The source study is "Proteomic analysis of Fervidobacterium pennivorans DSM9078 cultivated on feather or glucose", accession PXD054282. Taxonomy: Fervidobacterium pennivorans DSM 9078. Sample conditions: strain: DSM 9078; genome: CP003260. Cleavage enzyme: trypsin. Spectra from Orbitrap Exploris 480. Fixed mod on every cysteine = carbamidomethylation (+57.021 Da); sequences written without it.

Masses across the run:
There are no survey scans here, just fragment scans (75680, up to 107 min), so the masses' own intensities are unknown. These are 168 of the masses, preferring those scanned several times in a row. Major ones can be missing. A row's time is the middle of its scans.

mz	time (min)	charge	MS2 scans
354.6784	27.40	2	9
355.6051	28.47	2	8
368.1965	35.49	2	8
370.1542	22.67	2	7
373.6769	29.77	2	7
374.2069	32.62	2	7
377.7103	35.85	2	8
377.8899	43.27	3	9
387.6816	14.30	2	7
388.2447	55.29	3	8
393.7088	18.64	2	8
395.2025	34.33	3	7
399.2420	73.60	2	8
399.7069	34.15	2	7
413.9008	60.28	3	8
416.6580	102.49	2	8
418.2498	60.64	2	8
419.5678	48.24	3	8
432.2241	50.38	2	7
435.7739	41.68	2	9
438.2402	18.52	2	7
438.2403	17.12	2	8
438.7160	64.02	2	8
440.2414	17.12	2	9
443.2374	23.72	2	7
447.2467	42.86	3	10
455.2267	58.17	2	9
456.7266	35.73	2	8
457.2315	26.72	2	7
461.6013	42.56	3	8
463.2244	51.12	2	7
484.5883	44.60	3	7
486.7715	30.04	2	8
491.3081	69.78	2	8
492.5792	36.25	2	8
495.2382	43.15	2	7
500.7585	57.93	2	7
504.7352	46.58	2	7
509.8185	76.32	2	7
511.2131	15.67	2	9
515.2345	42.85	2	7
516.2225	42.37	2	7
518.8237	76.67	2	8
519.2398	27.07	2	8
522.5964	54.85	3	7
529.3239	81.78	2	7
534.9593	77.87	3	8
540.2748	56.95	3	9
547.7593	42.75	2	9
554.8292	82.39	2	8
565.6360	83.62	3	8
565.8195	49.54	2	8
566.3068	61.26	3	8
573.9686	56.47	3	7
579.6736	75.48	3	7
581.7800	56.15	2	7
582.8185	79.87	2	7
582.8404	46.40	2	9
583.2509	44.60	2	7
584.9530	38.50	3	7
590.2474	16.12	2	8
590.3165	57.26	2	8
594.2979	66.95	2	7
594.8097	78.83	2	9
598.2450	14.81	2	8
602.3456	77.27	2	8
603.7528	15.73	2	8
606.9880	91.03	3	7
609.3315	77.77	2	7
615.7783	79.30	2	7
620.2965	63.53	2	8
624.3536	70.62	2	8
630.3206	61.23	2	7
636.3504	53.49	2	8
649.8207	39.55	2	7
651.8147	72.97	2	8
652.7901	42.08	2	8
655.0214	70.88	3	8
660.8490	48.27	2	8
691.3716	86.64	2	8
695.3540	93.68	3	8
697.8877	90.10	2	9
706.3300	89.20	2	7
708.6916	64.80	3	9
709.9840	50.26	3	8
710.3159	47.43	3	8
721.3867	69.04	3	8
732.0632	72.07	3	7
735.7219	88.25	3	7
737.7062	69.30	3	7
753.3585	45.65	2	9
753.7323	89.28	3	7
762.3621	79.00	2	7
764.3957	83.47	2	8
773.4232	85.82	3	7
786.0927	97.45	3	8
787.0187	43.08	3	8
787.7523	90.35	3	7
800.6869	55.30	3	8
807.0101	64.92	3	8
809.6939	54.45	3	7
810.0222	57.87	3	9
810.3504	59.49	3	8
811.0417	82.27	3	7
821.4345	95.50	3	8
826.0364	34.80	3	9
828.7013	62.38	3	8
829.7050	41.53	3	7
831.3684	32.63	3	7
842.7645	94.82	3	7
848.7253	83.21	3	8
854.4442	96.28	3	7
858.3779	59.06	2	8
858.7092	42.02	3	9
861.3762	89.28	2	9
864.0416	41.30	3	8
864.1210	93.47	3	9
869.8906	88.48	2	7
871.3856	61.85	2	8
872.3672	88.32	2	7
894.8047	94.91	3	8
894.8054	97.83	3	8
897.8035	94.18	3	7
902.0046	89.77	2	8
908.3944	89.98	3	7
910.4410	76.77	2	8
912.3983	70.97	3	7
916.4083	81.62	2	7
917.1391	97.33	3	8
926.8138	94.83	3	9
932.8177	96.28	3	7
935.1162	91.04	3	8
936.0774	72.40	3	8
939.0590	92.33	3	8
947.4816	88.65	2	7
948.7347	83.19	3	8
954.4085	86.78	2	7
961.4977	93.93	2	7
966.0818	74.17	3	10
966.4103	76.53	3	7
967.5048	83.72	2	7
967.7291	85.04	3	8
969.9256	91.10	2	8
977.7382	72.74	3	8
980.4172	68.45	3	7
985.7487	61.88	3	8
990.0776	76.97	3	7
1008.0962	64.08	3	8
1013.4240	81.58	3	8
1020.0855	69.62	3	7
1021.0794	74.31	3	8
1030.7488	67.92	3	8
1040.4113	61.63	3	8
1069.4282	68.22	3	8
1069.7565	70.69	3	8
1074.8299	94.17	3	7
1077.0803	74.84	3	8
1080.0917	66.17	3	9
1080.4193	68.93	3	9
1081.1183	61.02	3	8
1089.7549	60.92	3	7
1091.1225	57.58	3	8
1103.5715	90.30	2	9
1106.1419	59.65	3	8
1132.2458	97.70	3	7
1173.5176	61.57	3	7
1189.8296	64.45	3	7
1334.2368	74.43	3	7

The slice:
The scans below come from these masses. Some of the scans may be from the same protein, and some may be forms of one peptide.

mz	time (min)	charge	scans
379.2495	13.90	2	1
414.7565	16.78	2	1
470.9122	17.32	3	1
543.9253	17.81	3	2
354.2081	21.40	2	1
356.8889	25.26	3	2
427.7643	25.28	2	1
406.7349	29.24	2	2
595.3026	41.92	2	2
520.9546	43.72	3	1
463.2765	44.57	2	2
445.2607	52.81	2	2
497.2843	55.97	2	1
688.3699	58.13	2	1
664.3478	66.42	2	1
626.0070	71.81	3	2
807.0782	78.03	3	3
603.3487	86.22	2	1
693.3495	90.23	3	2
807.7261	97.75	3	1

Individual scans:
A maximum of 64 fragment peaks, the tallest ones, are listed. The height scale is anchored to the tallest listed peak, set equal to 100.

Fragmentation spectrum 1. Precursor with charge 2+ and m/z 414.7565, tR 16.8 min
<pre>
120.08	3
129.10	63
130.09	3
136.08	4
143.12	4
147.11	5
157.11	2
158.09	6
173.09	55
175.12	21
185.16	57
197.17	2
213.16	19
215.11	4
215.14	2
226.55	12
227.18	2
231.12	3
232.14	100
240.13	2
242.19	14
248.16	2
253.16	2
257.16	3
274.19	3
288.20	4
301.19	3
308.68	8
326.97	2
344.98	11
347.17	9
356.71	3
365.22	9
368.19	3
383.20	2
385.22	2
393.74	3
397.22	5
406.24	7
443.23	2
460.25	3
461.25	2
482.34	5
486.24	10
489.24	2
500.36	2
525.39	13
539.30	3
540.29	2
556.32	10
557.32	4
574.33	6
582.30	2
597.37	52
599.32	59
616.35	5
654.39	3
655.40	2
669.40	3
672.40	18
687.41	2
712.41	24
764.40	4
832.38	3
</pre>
Proposed sequence: VILRDGR (98%)
Annotation:
* 232.14 = y2
* 599.32 = y5-NH3
* 185.16 = a2
* 597.37 = b5
* 712.41 = y6-NH3
* 175.12 = y1
* 213.16 = b2
* 486.24 = y4-NH3
* 347.17 = y3
* 365.22 = y6 2+
* 308.68 = y5 2+
* 406.24 = precursor-NH3 2+
* 158.09 = y1-NH3
* 482.34 = b4
* 616.35 = y5
* 215.11 = y2-NH3
* 654.39 = b6
* 356.71 = y6-NH3 2+
* 227.18 = IL internal
* 157.11 = y1-H2O

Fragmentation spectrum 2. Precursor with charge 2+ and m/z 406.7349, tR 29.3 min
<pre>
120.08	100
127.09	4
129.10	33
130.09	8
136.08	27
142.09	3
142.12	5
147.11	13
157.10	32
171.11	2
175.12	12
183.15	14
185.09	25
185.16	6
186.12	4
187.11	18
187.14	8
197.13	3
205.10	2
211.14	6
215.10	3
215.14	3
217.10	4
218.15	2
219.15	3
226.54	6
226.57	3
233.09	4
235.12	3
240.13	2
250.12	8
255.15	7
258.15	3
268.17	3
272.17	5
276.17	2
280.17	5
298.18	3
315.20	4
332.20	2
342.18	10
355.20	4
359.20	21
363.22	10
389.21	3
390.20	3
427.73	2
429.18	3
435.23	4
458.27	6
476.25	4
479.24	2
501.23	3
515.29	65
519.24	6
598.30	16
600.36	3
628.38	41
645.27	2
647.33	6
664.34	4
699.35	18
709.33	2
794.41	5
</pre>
Proposed sequence: SPLGVPSR (95%)
Annotation:
* 515.29 = y5
* 628.38 = y6
* 157.10 = a2
* 185.09 = b2
* 359.20 = y3
* 175.12 = y1
* 363.22 = y7 2+
* 342.18 = y3-NH3
* 458.27 = y4
* 280.17 = b3-H2O
* 298.18 = b3
* 268.17 = PLG internal

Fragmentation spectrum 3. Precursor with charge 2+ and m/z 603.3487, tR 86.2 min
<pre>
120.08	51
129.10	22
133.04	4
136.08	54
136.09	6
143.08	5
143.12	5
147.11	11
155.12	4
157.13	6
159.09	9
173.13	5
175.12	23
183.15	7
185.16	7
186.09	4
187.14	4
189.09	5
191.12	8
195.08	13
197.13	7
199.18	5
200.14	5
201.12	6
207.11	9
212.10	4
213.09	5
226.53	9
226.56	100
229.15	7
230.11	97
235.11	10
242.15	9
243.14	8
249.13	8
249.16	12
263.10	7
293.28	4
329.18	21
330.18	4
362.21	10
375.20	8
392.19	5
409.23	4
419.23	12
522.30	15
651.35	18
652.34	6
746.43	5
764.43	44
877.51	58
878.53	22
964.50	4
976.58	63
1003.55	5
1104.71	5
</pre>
Proposed sequence: TQVILEIFSR (99%)
Annotation:
* 230.11 = b2
* 976.58 = y8
* 877.51 = y7
* 120.08 = immonium F
* 764.43 = y6
* 175.12 = y1
* 329.18 = b3
* 651.35 = y5
* 522.30 = y4
* 235.11 = FS internal
* 207.11 = FS-CO internal
* 746.43 = y6-H2O
* 213.09 = b2-NH3
* 212.10 = b2-H2O

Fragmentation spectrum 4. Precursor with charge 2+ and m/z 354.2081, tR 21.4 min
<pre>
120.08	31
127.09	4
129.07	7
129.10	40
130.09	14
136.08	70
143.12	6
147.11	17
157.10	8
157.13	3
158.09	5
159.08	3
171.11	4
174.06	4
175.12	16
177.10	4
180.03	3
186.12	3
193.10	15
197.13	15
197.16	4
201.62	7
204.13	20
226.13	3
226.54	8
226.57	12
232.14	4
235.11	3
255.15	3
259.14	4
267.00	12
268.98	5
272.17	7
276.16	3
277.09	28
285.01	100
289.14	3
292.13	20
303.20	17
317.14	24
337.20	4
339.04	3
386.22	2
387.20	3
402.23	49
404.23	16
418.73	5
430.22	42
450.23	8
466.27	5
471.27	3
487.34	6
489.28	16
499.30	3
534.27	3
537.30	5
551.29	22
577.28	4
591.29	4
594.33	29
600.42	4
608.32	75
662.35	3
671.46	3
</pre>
Proposed sequence: IGAYVGK (99%)
Annotation:
* 136.08 = immonium Y
* 129.10 = y1-H2O
* 594.33 = y6
* 292.13 = GAY internal
* 204.13 = y2
* 303.20 = y3
* 147.11 = y1
* 130.09 = y1-NH3
* 143.12 = a2
* 466.27 = y4
* 537.30 = y5
* 171.11 = b2
* 186.12 = y2-H2O
* 387.20 = b4-H2O

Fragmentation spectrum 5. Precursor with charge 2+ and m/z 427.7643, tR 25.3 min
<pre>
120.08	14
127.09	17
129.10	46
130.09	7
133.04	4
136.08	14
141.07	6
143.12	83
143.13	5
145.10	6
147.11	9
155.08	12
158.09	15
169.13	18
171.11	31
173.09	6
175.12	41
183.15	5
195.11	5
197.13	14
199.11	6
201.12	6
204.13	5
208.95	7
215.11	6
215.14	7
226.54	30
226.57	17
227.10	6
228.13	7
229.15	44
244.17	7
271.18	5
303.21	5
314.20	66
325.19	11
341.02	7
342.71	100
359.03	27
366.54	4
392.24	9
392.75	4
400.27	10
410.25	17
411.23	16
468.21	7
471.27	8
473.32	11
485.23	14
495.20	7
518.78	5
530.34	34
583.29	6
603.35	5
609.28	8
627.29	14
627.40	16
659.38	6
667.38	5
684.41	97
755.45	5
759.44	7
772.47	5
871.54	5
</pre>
Proposed sequence: AVGPGGLKR (99%)
Annotation:
* 342.71 = y7 2+
* 684.41 = y7
* 143.12 = a2
* 314.20 = y6 2+
* 175.12 = y1
* 530.34 = y5
* 171.11 = b2
* 127.09 = GP-CO internal
* 627.40 = y6
* 158.09 = y1-NH3
* 155.08 = GP internal
* 473.32 = y4
* 392.24 = y8 2+
* 228.13 = b3
* 303.21 = y2
* 667.38 = y7-NH3

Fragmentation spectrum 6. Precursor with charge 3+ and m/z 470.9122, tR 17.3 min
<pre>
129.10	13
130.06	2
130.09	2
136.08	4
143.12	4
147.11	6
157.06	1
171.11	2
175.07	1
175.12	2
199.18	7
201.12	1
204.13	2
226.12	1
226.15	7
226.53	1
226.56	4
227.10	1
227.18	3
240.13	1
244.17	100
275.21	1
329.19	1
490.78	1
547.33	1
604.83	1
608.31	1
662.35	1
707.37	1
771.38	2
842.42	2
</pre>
Proposed sequence: SDDIKGRTEVYK (90%)
Annotation:
* 129.10 = y1-H2O
* 147.11 = y1
* 136.08 = immonium Y
* 130.09 = y1-NH3
* 604.83 = y10 2+
* 662.35 = y11 2+
* 490.78 = y8 2+
* 547.33 = y9 2+
* 175.07 = a2

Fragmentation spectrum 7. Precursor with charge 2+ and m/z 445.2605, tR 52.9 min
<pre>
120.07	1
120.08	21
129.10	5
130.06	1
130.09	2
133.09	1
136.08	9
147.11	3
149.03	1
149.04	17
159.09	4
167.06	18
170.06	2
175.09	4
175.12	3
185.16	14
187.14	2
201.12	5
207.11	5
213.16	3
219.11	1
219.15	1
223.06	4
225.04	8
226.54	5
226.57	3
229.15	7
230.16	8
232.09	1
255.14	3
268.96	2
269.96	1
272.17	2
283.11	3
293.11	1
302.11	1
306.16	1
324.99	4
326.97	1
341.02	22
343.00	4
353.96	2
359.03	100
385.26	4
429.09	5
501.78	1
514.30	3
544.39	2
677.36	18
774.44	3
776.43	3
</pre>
Proposed sequence: LVYELPR (99%)
Annotation:
* 677.36 = y5
* 185.16 = a2
* 136.08 = immonium Y
* 385.26 = y3
* 255.14 = y2-NH3
* 175.12 = y1
* 776.43 = y6
* 514.30 = y4
* 213.16 = b2
* 272.17 = y2

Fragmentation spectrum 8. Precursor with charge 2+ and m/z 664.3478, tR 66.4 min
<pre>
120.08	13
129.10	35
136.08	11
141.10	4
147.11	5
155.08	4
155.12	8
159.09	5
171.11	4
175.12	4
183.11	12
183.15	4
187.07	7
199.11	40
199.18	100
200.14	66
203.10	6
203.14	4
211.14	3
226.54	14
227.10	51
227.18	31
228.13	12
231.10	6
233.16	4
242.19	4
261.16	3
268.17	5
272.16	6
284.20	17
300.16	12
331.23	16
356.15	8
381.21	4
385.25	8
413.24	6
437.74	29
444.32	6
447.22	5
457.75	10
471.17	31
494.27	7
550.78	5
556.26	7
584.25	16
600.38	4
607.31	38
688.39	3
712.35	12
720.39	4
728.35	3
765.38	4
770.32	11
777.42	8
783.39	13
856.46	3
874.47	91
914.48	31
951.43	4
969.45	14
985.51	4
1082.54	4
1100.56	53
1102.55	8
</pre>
Proposed sequence: NLPEPGLPESFK (99%)
Annotation:
* 874.47 = y8
* 200.14 = a2
* 1100.56 = y10
* 607.31 = y5
* 129.10 = y1-H2O
* 437.74 = y8 2+
* 120.08 = immonium F
* 228.13 = b2
* 777.42 = y7
* 550.78 = y10 2+
* 268.17 = PGL internal
* 147.11 = y1
* 1082.54 = y10-H2O
* 381.21 = y3
* 985.51 = y9-H2O
* 720.39 = y6
* 856.46 = y8-H2O

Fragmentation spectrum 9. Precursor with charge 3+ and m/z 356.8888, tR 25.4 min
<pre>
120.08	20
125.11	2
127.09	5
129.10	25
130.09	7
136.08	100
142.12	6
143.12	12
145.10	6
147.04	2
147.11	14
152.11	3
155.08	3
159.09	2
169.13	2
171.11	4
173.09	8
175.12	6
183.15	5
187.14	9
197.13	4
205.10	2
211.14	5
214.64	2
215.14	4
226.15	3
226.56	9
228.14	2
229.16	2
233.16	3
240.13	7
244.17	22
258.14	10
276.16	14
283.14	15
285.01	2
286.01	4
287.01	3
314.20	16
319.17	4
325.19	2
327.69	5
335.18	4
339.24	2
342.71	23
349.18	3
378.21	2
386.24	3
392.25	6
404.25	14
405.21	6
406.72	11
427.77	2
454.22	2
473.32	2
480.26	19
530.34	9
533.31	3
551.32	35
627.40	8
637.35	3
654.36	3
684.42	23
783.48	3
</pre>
Compared with scan 5, this peptide measures about 214.13 Da heavier. Shared peaks include that scan's y1, y4, y5, y6, y6 2+, y7, y7 2+ and y8 2+.
Proposed sequence: LTAVGPGGLKR (99%)
Annotation:
* 684.42 = y7
* 342.71 = y7 2+
* 314.20 = y6 2+
* 530.34 = y5
* 187.14 = a2
* 627.40 = y6
* 175.12 = y1
* 392.25 = y8 2+
* 197.13 = b2-H2O
* 215.14 = b2
* 783.48 = y8
* 427.77 = y9 2+
* 473.32 = y4

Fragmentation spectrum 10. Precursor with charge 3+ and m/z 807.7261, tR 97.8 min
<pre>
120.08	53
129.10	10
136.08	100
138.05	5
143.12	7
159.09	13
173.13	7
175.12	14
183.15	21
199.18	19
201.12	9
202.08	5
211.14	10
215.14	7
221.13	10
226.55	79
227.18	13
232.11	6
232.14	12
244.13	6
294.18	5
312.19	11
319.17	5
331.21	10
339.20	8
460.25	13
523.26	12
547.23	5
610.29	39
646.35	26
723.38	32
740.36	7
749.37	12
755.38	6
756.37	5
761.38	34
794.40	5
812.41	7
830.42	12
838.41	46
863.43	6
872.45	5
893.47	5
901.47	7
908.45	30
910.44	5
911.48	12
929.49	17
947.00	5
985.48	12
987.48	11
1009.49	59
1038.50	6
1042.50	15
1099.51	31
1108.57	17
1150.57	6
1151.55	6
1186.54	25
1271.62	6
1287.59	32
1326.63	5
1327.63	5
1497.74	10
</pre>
Proposed sequence: LIMNTEAVDYYVTFDSVEVGR (99%)
Annotation:
* 136.08 = immonium Y
* 1009.49 = y9
* 120.08 = immonium F
* 761.38 = y7
* 908.45 = y8
* 646.35 = y6
* 199.18 = a2
* 1108.57 = y10
* 175.12 = y1
* 460.25 = y4
* 227.18 = b2
* 232.14 = y2
* 987.48 = b9
* 331.21 = y3
* 201.12 = VT internal
* 173.13 = VT-CO internal
* 755.38 = b7-H2O
* 1271.62 = y11
* 872.45 = b8
* 756.37 = b7-NH3

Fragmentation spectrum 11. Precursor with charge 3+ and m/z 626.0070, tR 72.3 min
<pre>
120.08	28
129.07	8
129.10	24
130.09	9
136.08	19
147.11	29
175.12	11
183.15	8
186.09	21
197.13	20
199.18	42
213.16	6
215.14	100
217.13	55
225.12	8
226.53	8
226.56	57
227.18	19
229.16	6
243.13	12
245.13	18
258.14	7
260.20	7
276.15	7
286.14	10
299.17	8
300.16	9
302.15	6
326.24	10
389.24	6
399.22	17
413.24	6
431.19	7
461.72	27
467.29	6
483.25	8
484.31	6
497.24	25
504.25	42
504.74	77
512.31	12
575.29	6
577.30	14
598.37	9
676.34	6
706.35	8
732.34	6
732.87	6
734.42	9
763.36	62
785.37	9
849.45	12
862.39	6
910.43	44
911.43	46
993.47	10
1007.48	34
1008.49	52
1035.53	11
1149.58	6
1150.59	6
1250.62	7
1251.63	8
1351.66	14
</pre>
Proposed sequence: IIGQITTNWDFNVAKR (90%)
Annotation:
* 199.18 = a2
* 120.08 = immonium F
* 227.18 = b2
* 1351.66 = y11
* 849.45 = y7
* 175.12 = y1
* 1035.53 = y8
* 734.42 = y6
* 1251.63 = y10 13C
* 1250.62 = y10
* 1150.59 = y9 13C
* 1149.58 = y9
* 732.87 = y12 2+
* 575.29 = y9 2+
* 676.34 = y11 2+
Likely also present: EIPFGEGMLEK, charge 2, m/z 625.31; its peaks: y1 147.11, b2 243.13, y2 276.15, y3 389.24, y7 763.36, y8 910.43, y9 1007.48

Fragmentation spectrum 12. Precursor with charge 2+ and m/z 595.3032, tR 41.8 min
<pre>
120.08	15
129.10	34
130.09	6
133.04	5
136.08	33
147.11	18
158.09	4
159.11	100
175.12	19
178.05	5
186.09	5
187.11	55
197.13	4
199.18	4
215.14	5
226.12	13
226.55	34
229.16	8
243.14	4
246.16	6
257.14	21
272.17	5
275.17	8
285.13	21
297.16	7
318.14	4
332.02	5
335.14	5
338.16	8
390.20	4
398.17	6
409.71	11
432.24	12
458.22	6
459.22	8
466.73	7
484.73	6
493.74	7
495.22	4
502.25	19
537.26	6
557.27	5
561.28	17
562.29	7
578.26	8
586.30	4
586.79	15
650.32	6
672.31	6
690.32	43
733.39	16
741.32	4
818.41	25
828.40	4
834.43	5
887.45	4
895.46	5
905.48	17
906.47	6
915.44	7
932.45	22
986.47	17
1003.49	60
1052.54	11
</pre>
Proposed sequence: HFATPVFDGAK (98%)
Annotation:
* 129.10 = y1-H2O
* 257.14 = a2
* 285.13 = b2
* 147.11 = y1
* 905.48 = y9
* 733.39 = y7
* 586.79 = precursor-NH3 2+
* 120.08 = immonium F
* 1052.54 = y10
* 275.17 = y3
* 459.22 = PVFD internal
* 338.16 = b3-H2O
* 915.44 = b8
* 537.26 = y5
* 130.09 = y1-NH3
* 458.22 = b8 2+
* 834.43 = y8
* 586.30 = precursor-H2O 2+
* 887.45 = y9-H2O
* 390.20 = y4

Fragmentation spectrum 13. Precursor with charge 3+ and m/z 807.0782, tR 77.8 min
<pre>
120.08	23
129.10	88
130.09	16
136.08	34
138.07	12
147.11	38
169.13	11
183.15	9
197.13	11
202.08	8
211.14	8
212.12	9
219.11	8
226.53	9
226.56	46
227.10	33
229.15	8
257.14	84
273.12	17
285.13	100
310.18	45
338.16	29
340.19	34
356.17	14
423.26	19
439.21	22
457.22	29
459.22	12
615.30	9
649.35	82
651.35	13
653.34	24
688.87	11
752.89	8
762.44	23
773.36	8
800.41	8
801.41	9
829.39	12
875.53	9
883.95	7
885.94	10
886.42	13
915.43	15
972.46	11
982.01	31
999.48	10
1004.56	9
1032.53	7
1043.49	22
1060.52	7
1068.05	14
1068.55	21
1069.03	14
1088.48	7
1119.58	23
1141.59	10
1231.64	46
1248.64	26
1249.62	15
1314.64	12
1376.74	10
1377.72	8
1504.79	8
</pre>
Against scan 12, the neutral mass is about 1229.62 Da heavier. Recurring here: that scan's b2, b8 and y1. Moved by the same mass: that scan's y3 to 1504.79 (y13 here).
Proposed sequence: HFATPVFDGAKEDEILPELYK (99%)
Annotation:
* 285.13 = b2
* 129.10 = y1-H2O
* 257.14 = a2
* 649.35 = y5
* 310.18 = y2
* 147.11 = y1
* 136.08 = immonium Y
* 340.19 = LPE internal
* 227.10 = PE internal
* 982.01 = y17 2+
* 338.16 = b3-H2O
* 457.22 = b4
* 1248.64 = y10
* 653.34 = b6
* 1119.58 = y9
* 120.08 = immonium F
* 762.44 = y6
* 439.21 = b4-H2O
* 1043.49 = b10
* 1068.55 = y19 2+ 13C
* 423.26 = y3
* 130.09 = y1-NH3
* 915.43 = b8
* 356.17 = b3
* 1068.05 = y19 2+
* 459.22 = PVFD internal
* 829.39 = b15 2+
* 197.13 = PV internal
* 972.46 = b9
* 688.87 = y11 2+
* 169.13 = PV-CO internal
* 885.94 = b16 2+
* 1141.59 = y20 2+
* 1376.74 = y11
* 1004.56 = y8
* 875.53 = y7
* 183.15 = LP-CO internal
* 1504.79 = y13
* 752.89 = y13 2+
* 800.41 = b7
* 219.11 = FA internal
* 211.14 = LP internal
* 883.95 = y15 2+
* 1032.53 = y18 2+

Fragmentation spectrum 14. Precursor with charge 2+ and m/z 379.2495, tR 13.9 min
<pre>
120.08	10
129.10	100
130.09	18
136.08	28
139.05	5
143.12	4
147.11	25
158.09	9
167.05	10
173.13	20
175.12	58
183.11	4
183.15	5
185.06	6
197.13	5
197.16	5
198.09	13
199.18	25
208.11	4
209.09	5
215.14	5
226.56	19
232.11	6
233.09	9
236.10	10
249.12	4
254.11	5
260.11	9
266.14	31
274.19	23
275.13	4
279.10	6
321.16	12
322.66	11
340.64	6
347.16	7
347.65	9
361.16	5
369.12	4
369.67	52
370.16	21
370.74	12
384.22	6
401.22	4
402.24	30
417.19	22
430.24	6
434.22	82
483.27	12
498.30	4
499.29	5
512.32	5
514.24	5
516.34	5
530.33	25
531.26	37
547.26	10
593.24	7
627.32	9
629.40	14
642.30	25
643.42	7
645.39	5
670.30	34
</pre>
Proposed sequence: KVKPGTK (85%)
Annotation:
* 129.10 = y1-H2O
* 402.24 = y4
* 530.33 = y5
* 147.11 = y1
* 130.09 = y1-NH3
* 629.40 = y6
* 370.74 = precursor-NH3 2+
* 384.22 = y4-H2O
* 512.32 = y5-H2O

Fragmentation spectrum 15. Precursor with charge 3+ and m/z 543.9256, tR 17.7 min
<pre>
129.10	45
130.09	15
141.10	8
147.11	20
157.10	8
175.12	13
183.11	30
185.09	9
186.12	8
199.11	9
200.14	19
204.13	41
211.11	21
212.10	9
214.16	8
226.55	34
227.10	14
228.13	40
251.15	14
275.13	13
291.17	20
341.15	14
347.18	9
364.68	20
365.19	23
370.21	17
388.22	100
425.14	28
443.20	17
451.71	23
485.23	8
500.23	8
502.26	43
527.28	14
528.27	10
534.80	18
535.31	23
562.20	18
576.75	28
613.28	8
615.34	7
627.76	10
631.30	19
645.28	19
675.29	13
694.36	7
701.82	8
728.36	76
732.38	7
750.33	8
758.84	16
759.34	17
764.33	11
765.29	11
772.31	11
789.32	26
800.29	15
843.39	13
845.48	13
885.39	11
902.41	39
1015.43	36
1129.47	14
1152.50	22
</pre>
Proposed sequence: LNLHHGDDPENPSGK (99%)
Annotation:
* 388.22 = y4
* 728.36 = y7
* 129.10 = y1-H2O
* 502.26 = y5
* 204.13 = y2
* 228.13 = b2
* 902.41 = b8
* 1015.43 = y10
* 425.14 = HGDD internal
* 576.75 = y11 2+
* 451.71 = b8 2+
* 1152.50 = y11
* 211.11 = b2-NH3
* 291.17 = y3
* 147.11 = y1
* 364.68 = y7 2+
* 645.28 = y12 2+
* 200.14 = a2
* 631.30 = y6
* 370.21 = y4-H2O
* 759.34 = y14 2+ 13C
* 443.20 = b8-NH3 2+
* 758.84 = y14 2+
* 130.09 = y1-NH3
* 251.15 = LH internal
* 341.15 = PEN internal
* 227.10 = PE internal
* 275.13 = HH internal
* 843.39 = y8
* 885.39 = b8-NH3
* 199.11 = PE-CO internal
* 212.10 = NP internal
* 185.09 = PS internal
* 157.10 = PS-CO internal
* 750.33 = y14-NH3 2+
* 701.82 = y13 2+
* 500.23 = b9 2+
* 485.23 = y5-NH3
* 186.12 = y2-H2O
* 615.34 = b5

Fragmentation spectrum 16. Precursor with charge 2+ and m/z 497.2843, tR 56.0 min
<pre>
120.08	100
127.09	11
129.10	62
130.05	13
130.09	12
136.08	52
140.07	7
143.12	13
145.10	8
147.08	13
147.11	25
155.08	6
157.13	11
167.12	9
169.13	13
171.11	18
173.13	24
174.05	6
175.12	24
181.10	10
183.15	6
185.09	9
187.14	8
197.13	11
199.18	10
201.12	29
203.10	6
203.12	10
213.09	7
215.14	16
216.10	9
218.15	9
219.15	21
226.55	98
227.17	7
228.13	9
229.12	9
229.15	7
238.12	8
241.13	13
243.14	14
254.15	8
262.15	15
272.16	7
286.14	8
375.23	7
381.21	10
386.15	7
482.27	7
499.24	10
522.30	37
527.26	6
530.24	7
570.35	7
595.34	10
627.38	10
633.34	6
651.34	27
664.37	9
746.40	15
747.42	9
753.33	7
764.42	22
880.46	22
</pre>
Proposed sequence: LGDITLYAK (99%)
Annotation:
* 129.10 = y1-H2O
* 136.08 = immonium Y
* 201.12 = y2-NH3
* 147.11 = y1
* 880.46 = y8
* 171.11 = b2
* 143.12 = a2
* 130.09 = y1-NH3
* 381.21 = y3
* 595.34 = y5
* 218.15 = y2
* 286.14 = b3
* 482.27 = b5-H2O

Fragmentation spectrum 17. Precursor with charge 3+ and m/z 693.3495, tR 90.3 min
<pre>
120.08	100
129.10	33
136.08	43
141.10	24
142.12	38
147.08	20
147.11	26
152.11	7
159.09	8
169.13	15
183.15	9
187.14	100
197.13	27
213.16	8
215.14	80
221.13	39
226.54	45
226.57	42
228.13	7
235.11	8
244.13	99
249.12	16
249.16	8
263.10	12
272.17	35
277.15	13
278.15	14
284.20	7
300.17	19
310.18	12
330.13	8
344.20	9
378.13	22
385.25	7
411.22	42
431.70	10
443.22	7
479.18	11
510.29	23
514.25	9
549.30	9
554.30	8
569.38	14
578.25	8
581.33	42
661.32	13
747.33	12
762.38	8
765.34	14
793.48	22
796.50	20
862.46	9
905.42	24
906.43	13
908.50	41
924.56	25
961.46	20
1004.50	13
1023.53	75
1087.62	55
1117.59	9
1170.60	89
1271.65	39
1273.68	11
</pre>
Proposed sequence: TGKEFDSPVLVGYMYIMK (90%)
Annotation:
* 120.08 = immonium F
* 136.08 = immonium Y
* 129.10 = y1-H2O
* 147.11 = y1
* 905.42 = y7
* 961.46 = b9
* 765.34 = b7
* 278.15 = y2
* 1004.50 = y8
* 747.33 = b7-H2O
* 431.70 = b8 2+
* 1117.59 = y9
* 554.30 = y4
Likely also present: ITFDDVLAVTYK, charge 2, m/z 692.87; its peaks: b2 215.14, y2 310.18, y3 411.22, y4 510.29, y5 581.33, y7 793.48, y8 908.50, y9 1023.53, y10 1170.60, y11 1271.65

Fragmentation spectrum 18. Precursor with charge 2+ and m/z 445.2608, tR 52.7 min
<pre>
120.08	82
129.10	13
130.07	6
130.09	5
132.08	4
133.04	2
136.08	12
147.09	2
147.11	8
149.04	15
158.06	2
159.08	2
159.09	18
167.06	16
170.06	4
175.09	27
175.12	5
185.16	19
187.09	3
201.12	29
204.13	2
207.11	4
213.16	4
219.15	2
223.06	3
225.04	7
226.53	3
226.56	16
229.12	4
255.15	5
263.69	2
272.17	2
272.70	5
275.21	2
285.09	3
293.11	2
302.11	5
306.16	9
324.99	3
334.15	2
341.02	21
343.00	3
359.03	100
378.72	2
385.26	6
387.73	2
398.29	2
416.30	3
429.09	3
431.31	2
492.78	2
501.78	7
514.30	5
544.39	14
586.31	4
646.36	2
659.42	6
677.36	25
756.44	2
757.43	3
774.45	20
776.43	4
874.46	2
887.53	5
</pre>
Same precursor as scan 7 and at about the same time. The peaks in common include scan 7's b2, y1, y2, y3, y4, y5 and y6.
Proposed sequence: LVYELPR (90%)
Annotation:
* 677.36 = y5
* 185.16 = a2
* 136.08 = immonium Y
* 385.26 = y3
* 514.30 = y4
* 255.15 = y2-NH3
* 175.12 = y1
* 776.43 = y6
* 213.16 = b2
* 272.17 = y2

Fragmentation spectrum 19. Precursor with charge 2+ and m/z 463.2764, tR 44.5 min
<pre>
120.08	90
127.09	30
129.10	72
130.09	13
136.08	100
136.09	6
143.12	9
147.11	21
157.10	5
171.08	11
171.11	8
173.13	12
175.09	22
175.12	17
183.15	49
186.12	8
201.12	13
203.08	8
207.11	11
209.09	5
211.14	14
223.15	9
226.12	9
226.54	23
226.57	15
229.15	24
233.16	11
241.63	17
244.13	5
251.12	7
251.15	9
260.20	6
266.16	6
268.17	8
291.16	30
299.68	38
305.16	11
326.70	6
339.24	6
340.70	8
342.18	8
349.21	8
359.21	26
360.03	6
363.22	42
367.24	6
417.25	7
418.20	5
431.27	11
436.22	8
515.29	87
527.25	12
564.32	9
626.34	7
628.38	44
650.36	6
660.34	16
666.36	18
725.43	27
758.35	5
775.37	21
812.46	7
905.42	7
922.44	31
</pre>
Against scan 2, the neutral mass is about 113.08 Da heavier. Recurring here: that scan's y1, y3, y5, y6 and y7 2+.
Proposed sequence: LSPLGVPSR (99%)
Annotation:
* 515.29 = y5
* 628.38 = y6
* 363.22 = y7 2+
* 725.43 = y7
* 359.21 = y3
* 175.12 = y1
* 201.12 = b2
* 173.13 = a2
* 268.17 = PLG internal
* 342.18 = y3-NH3
* 812.46 = y8
* 367.24 = PLGV internal

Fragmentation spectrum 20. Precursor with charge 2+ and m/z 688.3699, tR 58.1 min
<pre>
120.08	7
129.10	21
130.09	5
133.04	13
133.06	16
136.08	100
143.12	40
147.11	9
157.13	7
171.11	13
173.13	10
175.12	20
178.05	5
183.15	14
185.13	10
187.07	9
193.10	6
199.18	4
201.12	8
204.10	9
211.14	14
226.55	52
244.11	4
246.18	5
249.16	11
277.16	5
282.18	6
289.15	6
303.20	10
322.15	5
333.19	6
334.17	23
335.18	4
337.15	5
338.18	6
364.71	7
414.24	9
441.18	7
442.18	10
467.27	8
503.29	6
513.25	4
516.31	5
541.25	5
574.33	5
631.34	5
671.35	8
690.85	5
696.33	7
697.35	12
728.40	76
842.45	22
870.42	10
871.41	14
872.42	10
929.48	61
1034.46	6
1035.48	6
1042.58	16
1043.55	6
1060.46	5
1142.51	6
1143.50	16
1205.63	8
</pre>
Proposed sequence: GLYLSNPGAGIGTR (99%)
Annotation:
* 136.08 = immonium Y
* 728.40 = y8
* 929.48 = y10
* 143.12 = a2
* 334.17 = b3
* 842.45 = y9
* 175.12 = y1
* 171.11 = b2
* 249.16 = LY-CO internal
* 173.13 = LS-CO internal
* 201.12 = LS internal
* 1205.63 = y12
* 364.71 = y8 2+
* 503.29 = y5
* 1043.55 = b11
* 333.19 = y3
* 277.16 = LY internal
* 574.33 = y6

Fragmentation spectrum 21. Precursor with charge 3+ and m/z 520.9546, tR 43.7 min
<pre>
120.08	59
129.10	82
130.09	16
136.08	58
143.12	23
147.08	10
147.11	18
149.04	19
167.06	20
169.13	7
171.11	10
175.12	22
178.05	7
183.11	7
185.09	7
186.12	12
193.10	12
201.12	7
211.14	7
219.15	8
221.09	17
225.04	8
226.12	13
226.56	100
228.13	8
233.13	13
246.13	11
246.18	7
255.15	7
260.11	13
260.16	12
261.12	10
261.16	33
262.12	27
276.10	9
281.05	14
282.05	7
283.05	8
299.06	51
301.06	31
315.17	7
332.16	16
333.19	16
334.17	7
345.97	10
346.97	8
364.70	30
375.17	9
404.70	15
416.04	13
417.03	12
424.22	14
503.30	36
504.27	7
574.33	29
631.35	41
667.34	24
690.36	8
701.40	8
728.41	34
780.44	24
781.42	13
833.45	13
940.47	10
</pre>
Against scan 20, the neutral mass is about 185.12 Da heavier. Recurring here: that scan's y1, y3, y5, y6, y8 and y8 2+.
Proposed sequence: GKGLYLSNPGAGIGTR (90%)
Annotation:
* 136.08 = immonium Y
* 631.35 = y7
* 503.30 = y5
* 728.41 = y8
* 364.70 = y8 2+
* 574.33 = y6
* 175.12 = y1
* 333.19 = y3
* 226.12 = b3-NH3
* 833.45 = b8
* 186.12 = b2
* 701.40 = b7-H2O
* 228.13 = GIG internal
* 334.17 = GLY internal
* 315.17 = LSN internal

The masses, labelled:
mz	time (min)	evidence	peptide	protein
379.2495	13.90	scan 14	KVKPGTK	Sugar ABC transporter substrate-binding protein (A0A172T447)
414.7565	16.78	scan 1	VILRDGR	rpoB
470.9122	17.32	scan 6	SDDIKGRTEVYK	rpoB
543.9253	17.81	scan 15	LNLHHGDDPENPSGK	rpoB
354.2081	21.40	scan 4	IGAYVGK	rpoB
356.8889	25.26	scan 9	LTAVGPGGLKR	rpoB
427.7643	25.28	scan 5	AVGPGGLKR	rpoB
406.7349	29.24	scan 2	SPLGVPSR	rpoB
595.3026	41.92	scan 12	HFATPVFDGAK	rpoB
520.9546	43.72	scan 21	GKGLYLSNPGAGIGTR	hflX
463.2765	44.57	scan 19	LSPLGVPSR	rpoB
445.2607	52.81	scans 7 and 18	LVYELPR	hflX
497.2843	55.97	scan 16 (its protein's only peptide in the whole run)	LGDITLYAK	D-alanyl-D-alanine carboxypeptidase (Penicillin-binding protein 4) (H9UDV9) (rests on one peptide)
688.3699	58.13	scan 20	GLYLSNPGAGIGTR	hflX
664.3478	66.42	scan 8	NLPEPGLPESFK	rpoB
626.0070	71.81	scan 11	IIGQITTNWDFNVAKR	Sugar ABC transporter substrate-binding protein (A0A172T447)
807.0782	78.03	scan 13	HFATPVFDGAKEDEILPELYK	rpoB
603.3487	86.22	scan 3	TQVILEIFSR	hflX
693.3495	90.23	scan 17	TGKEFDSPVLVGYMYIMK	rpoB
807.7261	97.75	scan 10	LIMNTEAVDYYVTFDSVEVGR	Sugar ABC transporter substrate-binding protein (A0A172T447)

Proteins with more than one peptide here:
- Scans 1, 2, 4, 5, 6, 8, 9, 12, 13, 15, 17 and 19: 12 peptides of DNA-directed RNA polymerase subunit beta (rpoB, H9UF09). These scans cover residues 492-502, 840-846, 971-979, 1000-1020, 1025-1064, 1125-1136 and 1143-1154 of its 1182 residues.
- Scans 3, 7, 18, 20 and 21: 4 peptides of GTPase HflX (hflX, H9UAF7). These scans cover residues 102-111, 127-133 and 136-151 of its 423 residues.
- Scans 10, 11 and 14: 3 peptides of Sugar ABC transporter substrate-binding protein (JM64_07100, A0A172T447). These scans cover residues 112-132, 141-147 and 208-223 of its 362 residues.